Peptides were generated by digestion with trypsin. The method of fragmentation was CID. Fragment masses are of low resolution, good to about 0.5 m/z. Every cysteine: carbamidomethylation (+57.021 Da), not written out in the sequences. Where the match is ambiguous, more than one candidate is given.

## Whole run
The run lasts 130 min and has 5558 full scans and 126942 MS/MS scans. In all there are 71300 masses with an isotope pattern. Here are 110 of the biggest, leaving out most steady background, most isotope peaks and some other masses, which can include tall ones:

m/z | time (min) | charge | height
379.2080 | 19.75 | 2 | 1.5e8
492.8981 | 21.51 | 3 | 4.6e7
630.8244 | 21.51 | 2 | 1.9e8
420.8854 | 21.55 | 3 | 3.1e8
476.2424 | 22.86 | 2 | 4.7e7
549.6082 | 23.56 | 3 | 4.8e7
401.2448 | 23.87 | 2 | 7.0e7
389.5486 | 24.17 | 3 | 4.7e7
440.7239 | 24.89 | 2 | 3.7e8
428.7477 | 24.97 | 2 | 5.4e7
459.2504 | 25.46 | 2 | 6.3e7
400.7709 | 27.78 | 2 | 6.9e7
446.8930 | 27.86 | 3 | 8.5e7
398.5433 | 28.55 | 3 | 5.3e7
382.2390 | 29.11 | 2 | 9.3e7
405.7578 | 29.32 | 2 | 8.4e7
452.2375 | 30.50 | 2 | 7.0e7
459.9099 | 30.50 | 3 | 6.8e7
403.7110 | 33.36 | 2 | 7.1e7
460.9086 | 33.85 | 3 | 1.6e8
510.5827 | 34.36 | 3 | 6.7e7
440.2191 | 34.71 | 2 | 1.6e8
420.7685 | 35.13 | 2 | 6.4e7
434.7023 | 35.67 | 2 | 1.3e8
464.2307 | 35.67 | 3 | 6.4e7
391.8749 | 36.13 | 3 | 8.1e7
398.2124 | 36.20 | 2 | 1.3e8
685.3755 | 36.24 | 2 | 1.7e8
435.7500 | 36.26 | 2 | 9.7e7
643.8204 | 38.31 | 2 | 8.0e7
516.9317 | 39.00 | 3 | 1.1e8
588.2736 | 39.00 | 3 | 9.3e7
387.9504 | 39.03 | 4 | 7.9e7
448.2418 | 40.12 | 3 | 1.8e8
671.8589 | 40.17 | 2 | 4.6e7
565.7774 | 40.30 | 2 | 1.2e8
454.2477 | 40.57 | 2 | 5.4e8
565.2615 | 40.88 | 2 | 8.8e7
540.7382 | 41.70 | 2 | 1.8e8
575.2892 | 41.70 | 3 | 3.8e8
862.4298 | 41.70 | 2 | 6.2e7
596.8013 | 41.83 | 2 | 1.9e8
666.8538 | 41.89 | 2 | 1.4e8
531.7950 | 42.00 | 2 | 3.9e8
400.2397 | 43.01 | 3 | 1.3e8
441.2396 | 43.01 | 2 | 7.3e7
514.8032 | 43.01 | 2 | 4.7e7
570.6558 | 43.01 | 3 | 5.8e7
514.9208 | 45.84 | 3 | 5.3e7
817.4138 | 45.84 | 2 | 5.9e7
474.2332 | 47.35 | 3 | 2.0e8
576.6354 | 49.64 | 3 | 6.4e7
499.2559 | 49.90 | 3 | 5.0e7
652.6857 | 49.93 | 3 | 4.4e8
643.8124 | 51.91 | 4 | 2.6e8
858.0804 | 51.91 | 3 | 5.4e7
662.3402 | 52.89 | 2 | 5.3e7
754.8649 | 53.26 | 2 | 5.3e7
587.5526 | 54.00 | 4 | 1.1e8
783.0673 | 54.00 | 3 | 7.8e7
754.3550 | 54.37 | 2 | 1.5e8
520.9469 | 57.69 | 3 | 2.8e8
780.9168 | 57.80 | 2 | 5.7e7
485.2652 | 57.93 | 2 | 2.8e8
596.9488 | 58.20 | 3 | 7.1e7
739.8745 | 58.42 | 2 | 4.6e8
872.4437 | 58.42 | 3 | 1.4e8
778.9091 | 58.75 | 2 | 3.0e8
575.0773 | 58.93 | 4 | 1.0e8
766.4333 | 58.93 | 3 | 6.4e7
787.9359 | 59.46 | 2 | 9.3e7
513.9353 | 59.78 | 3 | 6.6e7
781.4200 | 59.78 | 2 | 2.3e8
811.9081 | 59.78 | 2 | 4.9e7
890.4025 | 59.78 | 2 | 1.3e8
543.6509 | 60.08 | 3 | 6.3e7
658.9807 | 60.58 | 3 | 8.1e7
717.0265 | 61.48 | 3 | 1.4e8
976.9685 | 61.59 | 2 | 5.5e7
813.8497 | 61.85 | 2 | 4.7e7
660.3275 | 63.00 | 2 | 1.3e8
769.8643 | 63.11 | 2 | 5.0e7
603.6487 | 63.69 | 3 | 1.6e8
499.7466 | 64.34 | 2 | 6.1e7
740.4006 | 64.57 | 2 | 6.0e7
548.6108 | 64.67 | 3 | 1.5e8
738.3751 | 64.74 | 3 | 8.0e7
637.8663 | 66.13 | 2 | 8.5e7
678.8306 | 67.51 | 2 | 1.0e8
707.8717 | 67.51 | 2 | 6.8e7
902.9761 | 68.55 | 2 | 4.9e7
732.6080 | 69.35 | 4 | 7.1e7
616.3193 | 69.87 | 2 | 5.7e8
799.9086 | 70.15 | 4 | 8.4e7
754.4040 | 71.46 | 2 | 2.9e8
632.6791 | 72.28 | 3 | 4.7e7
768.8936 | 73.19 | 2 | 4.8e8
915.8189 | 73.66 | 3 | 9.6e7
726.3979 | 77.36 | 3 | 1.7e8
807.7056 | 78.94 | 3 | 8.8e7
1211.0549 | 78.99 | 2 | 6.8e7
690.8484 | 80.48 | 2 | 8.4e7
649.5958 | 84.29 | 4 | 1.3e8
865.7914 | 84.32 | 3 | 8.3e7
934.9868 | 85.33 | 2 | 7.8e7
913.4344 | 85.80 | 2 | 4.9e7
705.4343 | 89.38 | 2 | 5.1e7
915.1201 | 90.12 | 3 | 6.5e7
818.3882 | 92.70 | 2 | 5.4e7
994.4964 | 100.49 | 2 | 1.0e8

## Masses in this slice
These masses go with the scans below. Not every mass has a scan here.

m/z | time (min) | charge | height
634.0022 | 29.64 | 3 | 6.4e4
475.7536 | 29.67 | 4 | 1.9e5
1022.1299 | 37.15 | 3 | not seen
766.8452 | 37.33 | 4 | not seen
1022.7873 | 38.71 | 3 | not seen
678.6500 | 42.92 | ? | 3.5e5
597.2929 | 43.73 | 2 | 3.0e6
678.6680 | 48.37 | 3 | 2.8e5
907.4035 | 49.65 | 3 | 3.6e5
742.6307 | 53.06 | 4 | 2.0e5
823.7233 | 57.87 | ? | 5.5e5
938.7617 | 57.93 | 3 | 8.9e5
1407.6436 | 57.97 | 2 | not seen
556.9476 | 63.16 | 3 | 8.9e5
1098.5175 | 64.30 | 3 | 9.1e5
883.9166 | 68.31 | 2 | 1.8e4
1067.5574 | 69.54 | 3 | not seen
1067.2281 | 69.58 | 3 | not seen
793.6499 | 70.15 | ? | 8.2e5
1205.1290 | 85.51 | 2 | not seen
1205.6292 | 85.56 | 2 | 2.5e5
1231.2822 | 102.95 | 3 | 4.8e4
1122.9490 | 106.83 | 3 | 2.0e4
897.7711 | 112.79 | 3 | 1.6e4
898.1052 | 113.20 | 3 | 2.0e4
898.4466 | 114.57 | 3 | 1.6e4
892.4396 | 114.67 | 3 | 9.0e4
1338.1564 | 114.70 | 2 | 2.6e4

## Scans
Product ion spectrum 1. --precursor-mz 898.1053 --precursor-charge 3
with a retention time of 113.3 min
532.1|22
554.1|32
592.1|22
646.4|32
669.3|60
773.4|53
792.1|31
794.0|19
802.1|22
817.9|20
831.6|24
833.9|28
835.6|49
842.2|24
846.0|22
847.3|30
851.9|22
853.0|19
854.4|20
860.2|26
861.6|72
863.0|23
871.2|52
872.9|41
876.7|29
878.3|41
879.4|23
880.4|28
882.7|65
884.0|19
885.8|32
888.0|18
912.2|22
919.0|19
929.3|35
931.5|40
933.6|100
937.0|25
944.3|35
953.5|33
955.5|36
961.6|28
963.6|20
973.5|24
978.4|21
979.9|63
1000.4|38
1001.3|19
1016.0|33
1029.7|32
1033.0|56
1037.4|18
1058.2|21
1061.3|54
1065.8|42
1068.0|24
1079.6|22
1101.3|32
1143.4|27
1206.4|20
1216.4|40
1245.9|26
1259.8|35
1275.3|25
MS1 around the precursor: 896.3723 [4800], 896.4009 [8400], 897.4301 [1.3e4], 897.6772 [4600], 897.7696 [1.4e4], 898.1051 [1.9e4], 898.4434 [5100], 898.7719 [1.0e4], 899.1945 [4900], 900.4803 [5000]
Candidates, best first: {"IM(+15.99)TMVDPNAAGVVTFQAFIDFMTR at M+1": 0.55, "none of these": 0.45}
Explained peaks:
y4	554.1
y5	669.3
y7	929.3
y8	1000.4
y15^2+	851.9
y17^2+	944.3
b5	592.1
b18^2+	955.5
b21^2+	1143.4
b15-H2O^2+	773.4
b17-H2O^2+	872.9
b12 or y22^2+	1216.4
y8 iso1	1001.3

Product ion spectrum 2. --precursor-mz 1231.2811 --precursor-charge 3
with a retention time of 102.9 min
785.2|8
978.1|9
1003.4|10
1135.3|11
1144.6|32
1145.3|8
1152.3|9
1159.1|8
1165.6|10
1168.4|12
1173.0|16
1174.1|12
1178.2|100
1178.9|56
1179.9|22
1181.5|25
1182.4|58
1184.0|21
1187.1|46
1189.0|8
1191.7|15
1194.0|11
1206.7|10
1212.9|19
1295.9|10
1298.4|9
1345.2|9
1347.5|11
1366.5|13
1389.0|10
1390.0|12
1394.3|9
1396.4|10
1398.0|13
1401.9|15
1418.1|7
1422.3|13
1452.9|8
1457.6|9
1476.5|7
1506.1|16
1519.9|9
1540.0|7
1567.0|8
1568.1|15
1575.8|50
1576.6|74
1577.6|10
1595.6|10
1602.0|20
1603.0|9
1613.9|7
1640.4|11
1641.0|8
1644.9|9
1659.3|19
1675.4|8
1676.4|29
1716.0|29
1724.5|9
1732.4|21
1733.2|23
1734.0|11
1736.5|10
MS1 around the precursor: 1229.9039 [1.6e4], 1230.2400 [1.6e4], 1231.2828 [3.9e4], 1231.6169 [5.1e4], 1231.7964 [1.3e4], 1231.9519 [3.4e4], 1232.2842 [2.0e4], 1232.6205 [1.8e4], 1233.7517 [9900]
Candidates, best first: {"VQLAEPELEQAAHLIQALNNYEDVIHVYDNIE at M+1": 0.65, "VQ(+0.98)LAEPELEQAAHLIQALNNYEDVIHVYDNIE": 0.05, "none of these": 0.30}
Explained peaks for the leading candidate:
y20^2+	1206.7
y27^2+	1575.8
y28^2+	1640.4
y30^2+	1732.4
b18^2+	978.1
b23^2+	1295.9
b24^2+	1345.2
b25^2+	1401.9
b27^2+	1519.9
b29^2+	1659.3
b30^2+	1716.0
b30^3+	1144.6

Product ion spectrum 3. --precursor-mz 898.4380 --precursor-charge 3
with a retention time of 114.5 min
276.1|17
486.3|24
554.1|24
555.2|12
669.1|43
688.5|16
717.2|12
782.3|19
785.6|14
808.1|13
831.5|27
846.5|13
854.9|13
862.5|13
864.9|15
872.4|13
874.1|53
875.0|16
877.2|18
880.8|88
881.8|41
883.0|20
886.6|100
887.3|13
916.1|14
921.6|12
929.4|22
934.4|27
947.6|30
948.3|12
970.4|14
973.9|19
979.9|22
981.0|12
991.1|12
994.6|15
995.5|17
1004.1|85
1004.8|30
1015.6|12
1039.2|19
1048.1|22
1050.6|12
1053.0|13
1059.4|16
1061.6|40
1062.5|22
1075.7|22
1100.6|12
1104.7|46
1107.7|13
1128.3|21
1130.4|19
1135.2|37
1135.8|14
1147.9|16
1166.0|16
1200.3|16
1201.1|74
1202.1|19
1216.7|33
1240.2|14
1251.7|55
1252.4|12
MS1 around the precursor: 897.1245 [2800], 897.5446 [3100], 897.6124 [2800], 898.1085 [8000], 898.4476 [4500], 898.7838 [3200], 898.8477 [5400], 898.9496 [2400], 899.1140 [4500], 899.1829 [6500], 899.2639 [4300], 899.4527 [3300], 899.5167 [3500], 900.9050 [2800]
Candidates, best first: none found

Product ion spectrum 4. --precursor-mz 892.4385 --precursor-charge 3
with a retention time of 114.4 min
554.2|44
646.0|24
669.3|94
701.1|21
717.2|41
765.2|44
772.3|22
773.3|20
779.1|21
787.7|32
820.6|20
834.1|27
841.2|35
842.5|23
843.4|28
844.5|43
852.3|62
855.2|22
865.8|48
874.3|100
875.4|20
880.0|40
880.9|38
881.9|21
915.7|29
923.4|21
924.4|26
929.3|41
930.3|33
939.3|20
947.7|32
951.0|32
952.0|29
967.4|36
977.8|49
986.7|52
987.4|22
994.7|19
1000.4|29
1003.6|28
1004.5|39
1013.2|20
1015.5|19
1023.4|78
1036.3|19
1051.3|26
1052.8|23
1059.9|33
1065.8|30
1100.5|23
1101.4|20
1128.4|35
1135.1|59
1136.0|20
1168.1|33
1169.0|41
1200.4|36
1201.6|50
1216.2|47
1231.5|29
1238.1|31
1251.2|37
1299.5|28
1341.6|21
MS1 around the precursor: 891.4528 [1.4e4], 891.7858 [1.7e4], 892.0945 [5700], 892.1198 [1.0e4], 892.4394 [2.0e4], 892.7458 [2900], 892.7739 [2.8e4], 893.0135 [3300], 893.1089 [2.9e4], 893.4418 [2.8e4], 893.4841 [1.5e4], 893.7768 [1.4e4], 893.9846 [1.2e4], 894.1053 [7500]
Candidates, best first: {"IMTMVDPNAAGVVTFQAFIDFMTR": 0.90}
Explained peaks:
y4	554.2
y5	669.3
y7	929.3
y8	1000.4
y9	1128.4
y13^2+	787.7
y15^2+	852.3
y20^2+	1100.5
y22^2+	1216.2
b13	1299.5
b18^2+	947.7
b21^2+	1135.1
b23^2+	1251.2
b17^2+ or a8	874.3
b22^2+ or b12	1200.4

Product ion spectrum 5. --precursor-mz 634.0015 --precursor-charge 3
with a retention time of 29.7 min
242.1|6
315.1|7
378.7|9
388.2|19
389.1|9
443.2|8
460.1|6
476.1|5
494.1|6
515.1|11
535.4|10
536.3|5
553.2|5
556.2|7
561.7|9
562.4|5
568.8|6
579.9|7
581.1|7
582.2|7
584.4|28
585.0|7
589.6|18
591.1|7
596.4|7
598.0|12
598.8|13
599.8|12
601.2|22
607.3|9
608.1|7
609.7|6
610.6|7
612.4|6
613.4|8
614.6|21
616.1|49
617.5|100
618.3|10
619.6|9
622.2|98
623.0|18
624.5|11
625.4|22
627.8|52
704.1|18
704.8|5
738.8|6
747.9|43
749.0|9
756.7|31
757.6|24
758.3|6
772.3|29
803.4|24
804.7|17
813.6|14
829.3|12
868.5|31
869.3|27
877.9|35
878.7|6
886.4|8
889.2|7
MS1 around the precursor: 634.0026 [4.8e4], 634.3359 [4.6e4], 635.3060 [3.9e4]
Candidates, best first: {"ENLHYTTVADRPDIKK": 0.99}
Explained peaks:
y3	388.2
y11^2+	622.2
y12^2+	704.1
y13^2+	772.3
y14^2+	829.3
b4	494.1
b6	758.3
b14^2+	813.6
b15^2+	877.9
b13-H2O^2+	747.9
b15-H2O^2+	868.5
y6 or b13^2+	756.7

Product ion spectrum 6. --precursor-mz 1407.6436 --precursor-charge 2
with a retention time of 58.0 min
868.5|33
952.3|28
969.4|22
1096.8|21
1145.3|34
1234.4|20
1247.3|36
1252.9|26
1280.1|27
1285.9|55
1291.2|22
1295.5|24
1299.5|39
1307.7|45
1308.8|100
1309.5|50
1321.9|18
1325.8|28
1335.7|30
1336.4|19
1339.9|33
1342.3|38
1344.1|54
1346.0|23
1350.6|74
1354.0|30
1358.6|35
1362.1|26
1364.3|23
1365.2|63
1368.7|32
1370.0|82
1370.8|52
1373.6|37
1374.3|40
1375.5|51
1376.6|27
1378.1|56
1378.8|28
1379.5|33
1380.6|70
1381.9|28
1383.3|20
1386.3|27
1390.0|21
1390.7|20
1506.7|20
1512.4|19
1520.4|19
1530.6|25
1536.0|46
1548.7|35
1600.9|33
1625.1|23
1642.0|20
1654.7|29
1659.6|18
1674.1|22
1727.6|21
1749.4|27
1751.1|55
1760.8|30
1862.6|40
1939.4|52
Candidates, best first: {"TPGATGHEEEGPQLDVEDLNTGFEGSK": 0.60, "none of these": 0.40}
Explained peaks:
y9	952.3
y12	1295.5
y24^2+	1280.1
y25^2+	1308.8
b18	1862.6
y14-NH3	1506.7

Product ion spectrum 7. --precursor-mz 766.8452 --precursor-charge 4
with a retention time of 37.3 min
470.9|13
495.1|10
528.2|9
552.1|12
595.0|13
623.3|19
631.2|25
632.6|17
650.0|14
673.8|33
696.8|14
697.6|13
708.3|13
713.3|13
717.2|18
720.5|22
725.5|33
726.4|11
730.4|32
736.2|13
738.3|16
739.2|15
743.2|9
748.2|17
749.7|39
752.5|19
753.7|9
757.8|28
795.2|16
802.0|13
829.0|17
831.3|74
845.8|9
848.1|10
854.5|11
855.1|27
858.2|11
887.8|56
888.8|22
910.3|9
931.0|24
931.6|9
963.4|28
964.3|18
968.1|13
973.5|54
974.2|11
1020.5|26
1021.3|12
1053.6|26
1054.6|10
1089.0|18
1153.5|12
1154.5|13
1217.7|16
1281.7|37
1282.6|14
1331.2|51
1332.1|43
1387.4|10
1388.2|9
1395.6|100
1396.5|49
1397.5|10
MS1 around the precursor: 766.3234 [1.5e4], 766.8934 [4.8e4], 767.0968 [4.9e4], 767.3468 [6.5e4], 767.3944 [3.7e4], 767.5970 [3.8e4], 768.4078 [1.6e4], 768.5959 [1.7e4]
Candidates, best first: {"ETPWHGQGQDQGQGPSQESAAEQGAVEKQ": 0.99}
Explained peaks:
y6	631.2
b6	708.3
b13^2+	725.5
b16^2+	845.8
b17^2+	910.3
b20^2+	1053.6
b21^2+	1089.0
b22^2+	1153.5
b23^2+	1217.7
b25^2+	1281.7
b26^2+	1331.2
b27^2+	1395.6

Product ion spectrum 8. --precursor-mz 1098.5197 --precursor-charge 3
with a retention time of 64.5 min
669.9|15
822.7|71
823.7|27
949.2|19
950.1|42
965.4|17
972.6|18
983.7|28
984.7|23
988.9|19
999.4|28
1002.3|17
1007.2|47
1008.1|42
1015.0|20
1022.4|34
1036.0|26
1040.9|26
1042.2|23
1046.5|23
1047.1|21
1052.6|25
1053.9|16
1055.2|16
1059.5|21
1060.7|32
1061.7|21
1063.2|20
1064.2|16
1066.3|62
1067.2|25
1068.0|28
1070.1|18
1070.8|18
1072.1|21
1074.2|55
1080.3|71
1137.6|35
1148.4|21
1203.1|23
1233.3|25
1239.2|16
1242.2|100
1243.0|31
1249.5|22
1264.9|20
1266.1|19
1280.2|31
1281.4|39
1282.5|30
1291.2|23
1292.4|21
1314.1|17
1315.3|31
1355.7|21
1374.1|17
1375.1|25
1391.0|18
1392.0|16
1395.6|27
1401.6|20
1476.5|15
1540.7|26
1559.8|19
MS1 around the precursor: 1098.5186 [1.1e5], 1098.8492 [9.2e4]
Candidates, best first: {"LVEGLAQVPQGHCEEHLDPLSIYCEQDR at M+1": 0.90}
Explained peaks:
y7	983.7
y11	1395.6
y20^2+	1242.2
y22^2+	1355.7
y25^2+	1476.5
y26^2+	1540.7
y27^3+	1060.7
b18^2+	1007.2
b24^2+	1374.1
b27^2+	1559.8
y8-H2O	1052.6

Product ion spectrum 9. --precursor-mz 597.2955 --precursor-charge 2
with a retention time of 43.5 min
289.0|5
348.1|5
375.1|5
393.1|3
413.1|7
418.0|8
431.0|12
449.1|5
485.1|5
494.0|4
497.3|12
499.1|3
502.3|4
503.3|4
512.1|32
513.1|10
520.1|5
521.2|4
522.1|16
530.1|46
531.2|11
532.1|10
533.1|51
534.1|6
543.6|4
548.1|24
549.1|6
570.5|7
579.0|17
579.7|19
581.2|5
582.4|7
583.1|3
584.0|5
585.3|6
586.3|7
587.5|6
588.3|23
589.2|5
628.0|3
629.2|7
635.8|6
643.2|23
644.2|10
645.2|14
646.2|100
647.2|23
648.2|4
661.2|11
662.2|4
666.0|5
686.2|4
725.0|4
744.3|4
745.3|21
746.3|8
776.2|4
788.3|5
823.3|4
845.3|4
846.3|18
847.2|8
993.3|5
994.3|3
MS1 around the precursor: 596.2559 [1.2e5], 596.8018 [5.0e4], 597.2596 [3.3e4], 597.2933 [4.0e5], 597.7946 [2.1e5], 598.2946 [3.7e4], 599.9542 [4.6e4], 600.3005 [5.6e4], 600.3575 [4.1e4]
Candidates, best first: {"EAFTVIDQ(+0.98)NR": 0.75, "EAFTVIDQN(+0.98)R": 0.20}
The site of the modification is ambiguous.
Explained peaks for the leading candidate:
y2	289.0
y3	418.0
y4	533.1
y5	646.2
y6	745.3
y7	846.3
y8	993.3
y8^2+	497.3
b3	348.1
b4	449.1
b5	548.1
b6	661.2
b7	776.2
y5-NH3	629.2
b4-H2O	431.0
b5-H2O	530.1
b6-H2O	643.2
a5	520.1
parent-H2O^2+	588.3
b5-H2O iso1	531.2
y4 iso1	534.1
b5 iso1	549.1
b6-H2O iso1	644.2
y5 iso1	647.2
b6 iso1	662.2
y6 iso1	746.3
y7 iso1	847.2
y8 iso1	994.3

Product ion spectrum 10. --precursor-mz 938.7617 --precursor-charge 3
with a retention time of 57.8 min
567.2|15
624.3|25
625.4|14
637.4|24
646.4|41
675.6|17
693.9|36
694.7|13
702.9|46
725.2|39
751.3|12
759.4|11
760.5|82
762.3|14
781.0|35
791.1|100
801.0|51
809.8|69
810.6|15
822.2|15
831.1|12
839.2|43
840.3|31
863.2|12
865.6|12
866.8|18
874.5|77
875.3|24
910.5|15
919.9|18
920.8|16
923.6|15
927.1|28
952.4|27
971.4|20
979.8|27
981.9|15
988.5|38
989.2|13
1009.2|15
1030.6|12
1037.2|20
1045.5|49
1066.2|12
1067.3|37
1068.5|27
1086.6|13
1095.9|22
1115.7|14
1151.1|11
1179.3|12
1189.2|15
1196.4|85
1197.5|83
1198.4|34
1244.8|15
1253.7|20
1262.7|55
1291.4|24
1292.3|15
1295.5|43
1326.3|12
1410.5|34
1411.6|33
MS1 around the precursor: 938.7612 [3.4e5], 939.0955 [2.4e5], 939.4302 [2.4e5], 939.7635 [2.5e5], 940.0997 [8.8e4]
Candidates, best first: {"TPGATGHEEEGPQLDVEDLNTGFEGSK": 0.99}
Explained peaks:
y5	567.2
y6	624.3
y7	725.2
y8	839.2
y9	952.4
y10	1067.3
y11	1196.4
y12	1295.5
y13	1410.5
y14^2+	762.3
y23^2+	1244.8
b10	1009.2
b11	1066.2
b13^2+	646.4
b14^2+	702.9
b15^2+	760.5
b16^2+	809.8
b17^2+	874.5
b19^2+	988.5
b20^2+	1045.5
b21^2+	1095.9
b24^2+	1262.7
b13-H2O^2+	637.4
b16-H2O^2+	801.0
b23-H2O^2+	1189.2
b24-H2O^2+	1253.7
b8 or b15-H2O^2+	751.3
b13 or b25^2+	1291.4
y10 iso1	1068.5
y13 iso1	1411.6

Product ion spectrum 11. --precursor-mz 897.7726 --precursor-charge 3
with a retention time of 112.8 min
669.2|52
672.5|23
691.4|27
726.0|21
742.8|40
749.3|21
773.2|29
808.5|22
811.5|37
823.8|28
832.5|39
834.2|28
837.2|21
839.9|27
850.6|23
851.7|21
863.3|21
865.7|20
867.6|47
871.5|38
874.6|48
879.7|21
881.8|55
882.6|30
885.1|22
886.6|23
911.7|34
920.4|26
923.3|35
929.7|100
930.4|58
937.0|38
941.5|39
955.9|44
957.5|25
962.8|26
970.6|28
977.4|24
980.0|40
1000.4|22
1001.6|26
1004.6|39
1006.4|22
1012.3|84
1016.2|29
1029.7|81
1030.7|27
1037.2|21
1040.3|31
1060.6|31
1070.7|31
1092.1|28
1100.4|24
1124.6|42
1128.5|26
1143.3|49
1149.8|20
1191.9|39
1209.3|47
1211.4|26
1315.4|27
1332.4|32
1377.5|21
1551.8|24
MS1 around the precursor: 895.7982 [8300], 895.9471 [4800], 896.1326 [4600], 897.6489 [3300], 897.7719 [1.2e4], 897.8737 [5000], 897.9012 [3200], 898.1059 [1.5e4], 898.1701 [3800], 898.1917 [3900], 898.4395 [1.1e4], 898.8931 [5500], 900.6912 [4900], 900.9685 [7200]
Candidates, best first: {"IMTM(+15.99)VDPNAAGVVTFQAFIDFMTR": 0.50, "IM(+15.99)TMVDPNAAGVVTFQAFIDFMTR": 0.40}
The site of the modification is ambiguous.
Explained peaks for the leading candidate:
y5	669.2
y8	1000.4
y9	1128.5
b17^2+	881.8
b18^2+	955.9
b19^2+	1012.3
b21^2+	1143.3
b10 or b20-H2O^2+	1060.6
y20^2+ or b11-NH3	1100.4

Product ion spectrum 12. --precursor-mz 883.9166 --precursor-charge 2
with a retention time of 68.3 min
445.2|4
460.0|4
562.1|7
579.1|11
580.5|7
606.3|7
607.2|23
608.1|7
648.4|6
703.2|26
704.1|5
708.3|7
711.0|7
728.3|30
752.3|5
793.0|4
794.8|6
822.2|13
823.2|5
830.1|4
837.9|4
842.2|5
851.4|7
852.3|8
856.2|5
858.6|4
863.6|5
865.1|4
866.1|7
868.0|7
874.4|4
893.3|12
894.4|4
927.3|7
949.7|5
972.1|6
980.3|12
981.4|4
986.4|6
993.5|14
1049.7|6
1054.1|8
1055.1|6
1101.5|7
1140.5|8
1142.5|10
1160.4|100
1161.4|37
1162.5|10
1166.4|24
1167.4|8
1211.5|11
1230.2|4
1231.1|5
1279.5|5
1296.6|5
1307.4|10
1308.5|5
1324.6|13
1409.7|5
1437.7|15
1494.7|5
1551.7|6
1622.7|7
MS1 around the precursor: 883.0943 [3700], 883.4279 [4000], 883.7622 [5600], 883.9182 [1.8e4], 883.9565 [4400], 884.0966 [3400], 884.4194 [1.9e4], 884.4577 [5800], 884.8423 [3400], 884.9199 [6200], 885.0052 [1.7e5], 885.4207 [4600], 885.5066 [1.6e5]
Candidates, best first: {"MWAAFPPDVGGNVDYK": 0.50, "none of these": 0.50}
Explained peaks:
y7	752.3
y8	851.4
y11	1160.4
y12	1307.4
b4	460.0
b5	607.2
y11-H2O	1142.5
b13-H2O	1324.6
a5	579.1
a11	1101.5
b5 iso1	608.1
y11 iso1	1161.4
y12 iso1	1308.5

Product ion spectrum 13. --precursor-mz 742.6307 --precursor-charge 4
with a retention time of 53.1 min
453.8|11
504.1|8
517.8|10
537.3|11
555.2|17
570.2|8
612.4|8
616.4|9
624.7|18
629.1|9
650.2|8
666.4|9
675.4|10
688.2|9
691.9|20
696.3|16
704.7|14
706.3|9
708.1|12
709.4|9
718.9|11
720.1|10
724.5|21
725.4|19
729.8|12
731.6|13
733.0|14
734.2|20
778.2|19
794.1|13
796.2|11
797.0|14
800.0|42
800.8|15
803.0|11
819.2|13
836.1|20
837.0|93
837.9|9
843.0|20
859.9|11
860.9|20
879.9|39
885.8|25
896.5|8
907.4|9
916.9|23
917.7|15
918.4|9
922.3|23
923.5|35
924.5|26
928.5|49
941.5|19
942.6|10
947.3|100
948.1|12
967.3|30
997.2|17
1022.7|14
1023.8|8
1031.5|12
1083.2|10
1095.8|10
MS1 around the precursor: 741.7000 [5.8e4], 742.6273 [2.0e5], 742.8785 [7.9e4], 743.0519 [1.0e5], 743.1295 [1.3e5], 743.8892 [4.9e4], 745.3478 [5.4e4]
Candidates, best first: {"KALQEAHQQ(+0.98)TLDDLQAEEDKVNTLTK": 0.35, "KALQEAHQQTLDDLQ(+0.98)AEEDKVNTLTK": 0.20, "KALQEAHQ(+0.98)QTLDDLQAEEDKVNTLTK": 0.15, "KALQEAHQQTLDDLQAEEDKVNTLTK at M+1": 0.10, "none of these": 0.20}
Explained peaks for the leading candidate:
y6	675.4
y8	918.4
y15^2+	859.9
y17^2+	967.3
y18^2+	1031.5
y19^2+	1095.8
y21^3+	800.0
y24^3+	923.5
y25^3+	947.3
b5	570.2
b14^2+	797.0
b15^2+	860.9
b16^2+	896.5
b19^2+	1083.2

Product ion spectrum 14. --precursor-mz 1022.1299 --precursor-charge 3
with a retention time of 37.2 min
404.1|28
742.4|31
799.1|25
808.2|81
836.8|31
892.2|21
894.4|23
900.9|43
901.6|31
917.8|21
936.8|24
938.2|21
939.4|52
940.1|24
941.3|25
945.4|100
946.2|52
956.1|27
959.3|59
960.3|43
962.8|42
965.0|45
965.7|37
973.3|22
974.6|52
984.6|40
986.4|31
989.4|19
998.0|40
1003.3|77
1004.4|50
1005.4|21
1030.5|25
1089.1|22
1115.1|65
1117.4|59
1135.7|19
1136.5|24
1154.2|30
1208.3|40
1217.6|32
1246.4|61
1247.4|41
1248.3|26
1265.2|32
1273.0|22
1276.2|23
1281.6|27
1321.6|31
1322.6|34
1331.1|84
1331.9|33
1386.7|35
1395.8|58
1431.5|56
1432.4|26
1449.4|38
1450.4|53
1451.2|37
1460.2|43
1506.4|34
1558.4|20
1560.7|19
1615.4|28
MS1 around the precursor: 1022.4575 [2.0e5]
The same neutral mass as scan 7, in a different charge state and at about the same time. Shared peaks include that scan's b21^2+, b23^2+, b25^2+, b26^2+ and b27^2+.
Candidates, best first: {"ETPWHGQGQDQGQGPSQESAAEQGAVEKQ": 0.99}
Explained peaks:
y3	404.1
y9	959.3
y10	1030.5
y11	1117.4
y12	1246.4
y15	1558.4
y16	1615.4
y16^2+	808.2
y18^2+	900.9
y19^2+	965.0
y22^2+	1115.1
y25^2+	1276.2
y27^3+	945.4
b10	1136.5
b13	1449.4
b14	1506.4
b18^2+	974.6
b21^2+	1089.1
b23^2+	1217.6
b25^2+	1281.6
b26^2+	1331.1
b27^2+	1395.8
y9-H2O	941.3
y19-H2O^2+	956.1
b25-NH3^2+ or b25-H2O^2+	1273.0
y9 iso1	960.3
y12 iso1	1247.4

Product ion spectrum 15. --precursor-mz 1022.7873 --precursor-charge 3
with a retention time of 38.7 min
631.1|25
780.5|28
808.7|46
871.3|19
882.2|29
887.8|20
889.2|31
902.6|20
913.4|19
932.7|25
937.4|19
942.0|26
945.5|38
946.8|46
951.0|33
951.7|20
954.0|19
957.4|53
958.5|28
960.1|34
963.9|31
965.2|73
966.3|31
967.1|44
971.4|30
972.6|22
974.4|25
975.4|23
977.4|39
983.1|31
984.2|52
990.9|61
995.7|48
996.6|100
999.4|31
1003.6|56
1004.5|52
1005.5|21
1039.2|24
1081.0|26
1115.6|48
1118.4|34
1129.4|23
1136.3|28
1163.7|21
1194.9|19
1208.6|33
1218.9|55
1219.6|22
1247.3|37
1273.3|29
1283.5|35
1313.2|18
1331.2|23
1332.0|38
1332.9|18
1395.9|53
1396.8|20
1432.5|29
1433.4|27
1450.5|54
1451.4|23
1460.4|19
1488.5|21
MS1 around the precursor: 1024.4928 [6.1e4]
Candidates, best first: {"ETPWHGQGQDQGQGPSQESAAEQ(+0.98)GAVEKQ at M+1": 0.80, "none of these": 0.20}
Explained peaks:
y6	631.1
y8	889.2
y9	960.1
y11	1118.4
y12	1247.3
y15^2+	780.5
y16^2+	808.7
y19^2+	965.2
y22^2+	1115.6
y26^3+	913.4
b10	1136.3
b18^2+	974.4
b26^2+	1332.0
b27^2+	1395.9
y8-H2O	871.3
b13-NH3	1432.5
b14-H2O	1488.5
b13-NH3 iso1	1433.4

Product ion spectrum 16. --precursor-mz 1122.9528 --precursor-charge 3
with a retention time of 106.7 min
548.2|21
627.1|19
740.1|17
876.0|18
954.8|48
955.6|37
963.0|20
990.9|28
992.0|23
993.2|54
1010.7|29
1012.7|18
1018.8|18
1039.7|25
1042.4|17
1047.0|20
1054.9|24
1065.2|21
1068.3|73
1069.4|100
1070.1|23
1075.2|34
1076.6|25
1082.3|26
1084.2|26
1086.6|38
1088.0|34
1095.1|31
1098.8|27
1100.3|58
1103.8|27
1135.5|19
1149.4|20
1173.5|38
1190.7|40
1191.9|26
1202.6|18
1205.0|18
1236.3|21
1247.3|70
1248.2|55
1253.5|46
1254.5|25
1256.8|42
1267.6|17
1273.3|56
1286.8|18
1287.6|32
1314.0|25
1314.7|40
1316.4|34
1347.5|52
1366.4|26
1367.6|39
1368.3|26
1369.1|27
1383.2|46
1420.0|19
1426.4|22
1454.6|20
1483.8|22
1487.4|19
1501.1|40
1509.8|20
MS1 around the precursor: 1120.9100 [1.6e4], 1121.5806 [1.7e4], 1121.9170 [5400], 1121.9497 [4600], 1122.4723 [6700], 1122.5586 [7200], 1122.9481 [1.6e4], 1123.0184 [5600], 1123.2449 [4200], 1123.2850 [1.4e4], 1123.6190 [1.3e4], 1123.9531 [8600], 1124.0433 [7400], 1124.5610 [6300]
Candidates, best first: {"VSTLDSASILLMVQGTVTAIIPSAHAEIPLYR": 0.99}
Explained peaks:
y4	548.2
y9	1069.4
y11	1253.5
y12	1366.4
y16^2+	876.0
y18^2+	954.8
y19^2+	1018.8
y20^2+	1068.3
y22^2+	1190.7
y23^2+	1247.3
y25^2+	1347.5
y26^2+	1383.2
y27^2+	1426.4
y28^2+	1483.8
b23^2+	1149.4
y11 iso1	1254.5

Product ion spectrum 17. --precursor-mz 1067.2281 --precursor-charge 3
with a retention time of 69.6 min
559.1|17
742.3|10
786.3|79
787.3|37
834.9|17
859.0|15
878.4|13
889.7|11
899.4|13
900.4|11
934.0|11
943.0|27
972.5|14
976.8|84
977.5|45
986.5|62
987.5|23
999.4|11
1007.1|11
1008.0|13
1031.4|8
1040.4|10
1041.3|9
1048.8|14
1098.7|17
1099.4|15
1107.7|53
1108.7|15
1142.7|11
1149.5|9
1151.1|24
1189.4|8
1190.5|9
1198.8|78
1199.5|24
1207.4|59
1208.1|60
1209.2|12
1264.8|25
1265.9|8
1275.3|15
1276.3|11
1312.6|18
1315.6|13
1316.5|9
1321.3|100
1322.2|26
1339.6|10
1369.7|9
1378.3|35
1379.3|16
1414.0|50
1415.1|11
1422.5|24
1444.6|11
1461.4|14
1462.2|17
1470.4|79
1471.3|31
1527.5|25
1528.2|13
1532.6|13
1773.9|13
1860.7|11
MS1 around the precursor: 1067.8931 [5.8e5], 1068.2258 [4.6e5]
Candidates, best first: {"RTVPPAVTGVTFLSGGQSEEEASINLNAINK": 0.99}
Explained peaks:
y7	786.3
y8	899.4
y9	986.5
y12	1315.6
y13	1444.6
y16^2+	859.0
y17	1773.9
y18	1860.7
y28^2+	1422.5
b13	1339.6
b15^2+	742.3
b17^2+	834.9
b19^2+	943.0
b20^2+	1008.0
b22^2+	1107.7
b23^2+	1151.1
b24^2+	1208.1
b25^2+	1264.8
b26^2+	1321.3
b27^2+	1378.3
b28^2+	1414.0
b29^2+	1470.4
b30^2+	1527.5
b19-H2O^2+	934.0
b22-H2O^2+	1098.7
b29-H2O^2+	1461.4
b18^2+ or y17-H2O^2+	878.4
b24-H2O^2+ or a12	1198.8
y7 iso1	787.3
y12 iso1	1316.5

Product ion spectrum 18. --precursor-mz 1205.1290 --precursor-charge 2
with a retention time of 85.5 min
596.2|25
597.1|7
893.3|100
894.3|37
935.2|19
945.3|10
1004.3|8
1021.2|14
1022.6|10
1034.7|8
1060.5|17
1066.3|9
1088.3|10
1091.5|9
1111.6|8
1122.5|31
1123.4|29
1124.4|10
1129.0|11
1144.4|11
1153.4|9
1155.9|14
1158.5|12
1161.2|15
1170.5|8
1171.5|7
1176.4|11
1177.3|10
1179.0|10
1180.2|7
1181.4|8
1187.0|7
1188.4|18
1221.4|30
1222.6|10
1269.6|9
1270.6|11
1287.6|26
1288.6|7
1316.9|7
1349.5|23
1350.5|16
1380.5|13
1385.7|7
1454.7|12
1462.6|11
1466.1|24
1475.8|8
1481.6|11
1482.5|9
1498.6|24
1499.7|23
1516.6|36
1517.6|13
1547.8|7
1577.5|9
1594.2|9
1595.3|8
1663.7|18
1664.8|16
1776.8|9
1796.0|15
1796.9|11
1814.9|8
Candidates, best first: {"LLDFGSLSNLQVTQPTVGMNFK": 0.90}
Explained peaks:
y5	596.2
y8	893.3
y9	1021.2
y10	1122.5
y11	1221.4
y12	1349.5
y13	1462.6
y15	1663.7
y16	1776.8
y19^2+	1034.7
b10	1060.5
b11	1188.4
b12	1287.6
b14	1516.6
y9-NH3	1004.3
b11-H2O	1170.5
b12-H2O	1269.6
b12-NH3	1270.6
b14-H2O	1498.6
y5 iso1	597.1
y8 iso1	894.3
y11 iso1	1222.6
b12 iso1	1288.6
y12 iso1	1350.5
b14-H2O iso1	1499.7
b14 iso1	1517.6
y15 iso1	1664.8

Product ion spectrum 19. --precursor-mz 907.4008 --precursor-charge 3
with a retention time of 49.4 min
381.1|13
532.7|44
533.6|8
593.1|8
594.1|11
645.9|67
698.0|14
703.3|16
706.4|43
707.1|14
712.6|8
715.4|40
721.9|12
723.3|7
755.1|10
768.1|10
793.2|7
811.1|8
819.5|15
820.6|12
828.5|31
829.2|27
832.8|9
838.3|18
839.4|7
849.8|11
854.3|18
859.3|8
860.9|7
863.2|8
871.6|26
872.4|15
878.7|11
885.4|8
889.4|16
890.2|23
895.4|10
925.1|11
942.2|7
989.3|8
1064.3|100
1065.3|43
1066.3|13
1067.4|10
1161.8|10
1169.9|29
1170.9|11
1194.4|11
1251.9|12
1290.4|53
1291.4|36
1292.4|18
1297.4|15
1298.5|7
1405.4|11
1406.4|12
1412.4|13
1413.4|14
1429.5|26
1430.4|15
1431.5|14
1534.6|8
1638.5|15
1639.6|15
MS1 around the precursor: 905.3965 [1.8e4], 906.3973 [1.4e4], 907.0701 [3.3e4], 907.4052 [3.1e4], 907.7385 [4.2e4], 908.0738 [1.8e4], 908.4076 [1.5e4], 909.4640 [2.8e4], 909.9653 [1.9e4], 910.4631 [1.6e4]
Candidates, best first: {"QREPTMQWQEDPEPEDENVYAK at M+1": 0.80, "QREPTMQ(+0.98)WQEDPEPEDENVYAK": 0.05, "none of these": 0.15}
Explained peaks for the leading candidate:
y3	381.1
y6	723.3
y7	838.3
y9	1064.3
y9^2+	532.7
y11	1290.4
y11^2+	645.9
y12	1405.4
y12^2+	703.3
y13	1534.6
y13^2+	768.1
y15^2+	925.1
y16^2+	989.3
b9^2+	593.1
b11	1429.5
b11^2+	715.4
b13^2+	828.5
b19^2+	1169.9
b20^2+	1251.9
b7-NH3	854.3
b10-NH3	1297.4
b11-H2O^2+	706.4
b13-H2O^2+	819.5
y5 or b5-H2O	594.1
y7 iso1	839.4
y9 iso1	1065.3
y11 iso1	1291.4
b10-NH3 iso1	1298.5
b11 iso1	1430.4

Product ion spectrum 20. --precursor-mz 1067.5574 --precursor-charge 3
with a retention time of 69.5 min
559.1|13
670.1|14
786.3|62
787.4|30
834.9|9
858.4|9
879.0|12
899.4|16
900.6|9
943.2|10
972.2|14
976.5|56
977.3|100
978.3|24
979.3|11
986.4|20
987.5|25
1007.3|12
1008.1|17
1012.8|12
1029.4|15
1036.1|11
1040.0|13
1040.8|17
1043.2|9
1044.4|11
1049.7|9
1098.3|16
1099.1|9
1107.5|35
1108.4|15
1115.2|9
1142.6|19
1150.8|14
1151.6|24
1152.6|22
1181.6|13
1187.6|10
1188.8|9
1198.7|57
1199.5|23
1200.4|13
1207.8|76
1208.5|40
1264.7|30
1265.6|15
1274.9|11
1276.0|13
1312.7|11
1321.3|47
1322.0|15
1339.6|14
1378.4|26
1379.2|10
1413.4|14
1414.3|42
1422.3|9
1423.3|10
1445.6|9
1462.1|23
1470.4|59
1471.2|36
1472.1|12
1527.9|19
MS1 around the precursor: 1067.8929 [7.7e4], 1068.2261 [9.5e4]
Candidates, best first: {"RTVPPAVTGVTFLSGGQSEEEASINLNAINK at M+1": 0.75, "RTVPPAVTGVTFLSGGQSEEEASINLNAIN(+0.98)K": 0.05, "RTVPPAVTGVTFLSGGQSEEEASINLN(+0.98)AINK": 0.05, "none of these": 0.15}
Explained peaks for the leading candidate:
y5	559.1
y7	786.3
y8	899.4
y9	986.4
y19^2+	987.5
y28^2+	1422.3
b13	1339.6
b17^2+	834.9
b19^2+	943.2
b20^2+	1007.3
b22^2+	1107.5
b23^2+	1150.8
b24^2+	1207.8
b25^2+	1264.7
b26^2+	1321.3
b27^2+	1378.4
b29^2+	1470.4
b12-H2O	1208.5
y7 iso1	787.4

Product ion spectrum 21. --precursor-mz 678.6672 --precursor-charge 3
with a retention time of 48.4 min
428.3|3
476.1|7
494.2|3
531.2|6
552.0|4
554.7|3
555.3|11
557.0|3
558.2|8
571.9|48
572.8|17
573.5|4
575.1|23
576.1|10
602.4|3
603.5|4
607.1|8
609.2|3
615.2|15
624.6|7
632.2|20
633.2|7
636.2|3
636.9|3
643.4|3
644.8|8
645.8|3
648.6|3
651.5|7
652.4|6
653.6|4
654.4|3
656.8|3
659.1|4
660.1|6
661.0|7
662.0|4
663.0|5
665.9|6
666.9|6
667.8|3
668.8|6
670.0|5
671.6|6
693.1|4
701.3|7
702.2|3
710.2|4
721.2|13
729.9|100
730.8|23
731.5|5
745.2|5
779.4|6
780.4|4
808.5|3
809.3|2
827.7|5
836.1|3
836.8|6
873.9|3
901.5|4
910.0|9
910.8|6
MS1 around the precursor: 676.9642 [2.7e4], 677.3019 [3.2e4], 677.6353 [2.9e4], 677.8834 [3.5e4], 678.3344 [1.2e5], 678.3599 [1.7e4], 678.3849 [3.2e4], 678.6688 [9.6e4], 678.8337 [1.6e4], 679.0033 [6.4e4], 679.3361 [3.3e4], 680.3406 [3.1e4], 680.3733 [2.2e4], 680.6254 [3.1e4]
Candidates, best first: {"LVCGDEGLGAMAEVGTIVDK": 0.90}
Explained peaks:
y5	575.1
y6	632.2
b9	901.5
b15^2+	729.9
y5 iso1	576.1
y6 iso1	633.2

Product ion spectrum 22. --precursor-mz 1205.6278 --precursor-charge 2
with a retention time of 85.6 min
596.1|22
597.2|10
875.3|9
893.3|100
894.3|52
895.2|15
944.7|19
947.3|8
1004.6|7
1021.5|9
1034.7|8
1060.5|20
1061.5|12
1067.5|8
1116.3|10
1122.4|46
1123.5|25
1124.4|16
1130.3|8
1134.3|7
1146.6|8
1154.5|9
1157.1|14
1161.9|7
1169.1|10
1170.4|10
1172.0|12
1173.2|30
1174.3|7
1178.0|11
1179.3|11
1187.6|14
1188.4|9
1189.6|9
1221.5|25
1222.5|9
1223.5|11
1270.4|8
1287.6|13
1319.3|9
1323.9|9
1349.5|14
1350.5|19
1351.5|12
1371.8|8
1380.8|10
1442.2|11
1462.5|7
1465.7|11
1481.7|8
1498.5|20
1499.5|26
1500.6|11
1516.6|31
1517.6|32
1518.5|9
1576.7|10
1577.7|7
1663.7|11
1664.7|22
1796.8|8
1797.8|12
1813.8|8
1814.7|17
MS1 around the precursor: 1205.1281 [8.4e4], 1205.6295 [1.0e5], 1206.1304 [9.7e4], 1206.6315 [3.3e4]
Candidates, best first: {"LLDFGSLSNLQVTQPTVGMNFK at M+1": 0.90}
Explained peaks:
y5	596.1
y8	893.3
y9	1021.5
y10	1122.4
y11	1221.5
y12	1349.5
y13	1462.5
y14	1576.7
y15	1663.7
y19^2+	1034.7
b9	947.3
b10	1060.5
b12	1287.6
b14	1516.6
b17	1813.8
y8-H2O	875.3
y9-NH3	1004.6
b11-H2O	1170.4
b12-NH3	1270.4
b17-NH3	1796.8
y5 iso1	597.2
y8 iso1	894.3
b10 iso1	1061.5
y10 iso1	1123.5
y11 iso1	1222.5
b14 iso1	1517.6
y14 iso1	1577.7

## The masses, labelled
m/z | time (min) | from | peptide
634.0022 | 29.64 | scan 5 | ENLHYTTVADRPDIKK
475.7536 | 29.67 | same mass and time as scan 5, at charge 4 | ENLHYTTVADRPDIKK
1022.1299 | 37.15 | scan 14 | ETPWHGQGQDQGQGPSQESAAEQGAVEKQ
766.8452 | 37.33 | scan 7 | ETPWHGQGQDQGQGPSQESAAEQGAVEKQ
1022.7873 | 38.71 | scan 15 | ETPWHGQGQDQGQGPSQESAAEQ(+0.98)GAVEKQ at M+1 (uncertain)
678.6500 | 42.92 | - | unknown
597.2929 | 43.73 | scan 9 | EAFTVIDQ(+0.98)NR (site uncertain)
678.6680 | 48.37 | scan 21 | LVCGDEGLGAMAEVGTIVDK
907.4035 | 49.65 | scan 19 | QREPTMQWQEDPEPEDENVYAK at M+1 (modification uncertain)
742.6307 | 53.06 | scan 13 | KALQEAHQQ(+0.98)TLDDLQAEEDKVNTLTK (only a guess)
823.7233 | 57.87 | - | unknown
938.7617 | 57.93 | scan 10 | TPGATGHEEEGPQLDVEDLNTGFEGSK
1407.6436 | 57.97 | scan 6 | TPGATGHEEEGPQLDVEDLNTGFEGSK (uncertain)
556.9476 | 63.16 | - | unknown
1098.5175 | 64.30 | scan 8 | LVEGLAQVPQGHCEEHLDPLSIYCEQDR at M+1
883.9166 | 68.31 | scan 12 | MWAAFPPDVGGNVDYK (only a guess)
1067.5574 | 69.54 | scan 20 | RTVPPAVTGVTFLSGGQSEEEASINLNAINK at M+1 (modification uncertain)
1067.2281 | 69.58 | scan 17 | RTVPPAVTGVTFLSGGQSEEEASINLNAINK
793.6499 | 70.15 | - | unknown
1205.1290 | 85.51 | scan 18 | LLDFGSLSNLQVTQPTVGMNFK
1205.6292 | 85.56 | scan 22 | LLDFGSLSNLQVTQPTVGMNFK at M+1
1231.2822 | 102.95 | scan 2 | VQLAEPELEQAAHLIQALNNYEDVIHVYDNIE at M+1 (uncertain)
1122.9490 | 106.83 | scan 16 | VSTLDSASILLMVQGTVTAIIPSAHAEIPLYR
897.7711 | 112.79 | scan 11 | IMTM(+15.99)VDPNAAGVVTFQAFIDFMTR (site uncertain)
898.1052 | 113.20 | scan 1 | IM(+15.99)TMVDPNAAGVVTFQAFIDFMTR at M+1 (uncertain)
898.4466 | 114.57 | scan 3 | unknown
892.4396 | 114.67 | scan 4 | IMTMVDPNAAGVVTFQAFIDFMTR
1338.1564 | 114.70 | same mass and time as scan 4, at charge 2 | IMTMVDPNAAGVVTFQAFIDFMTR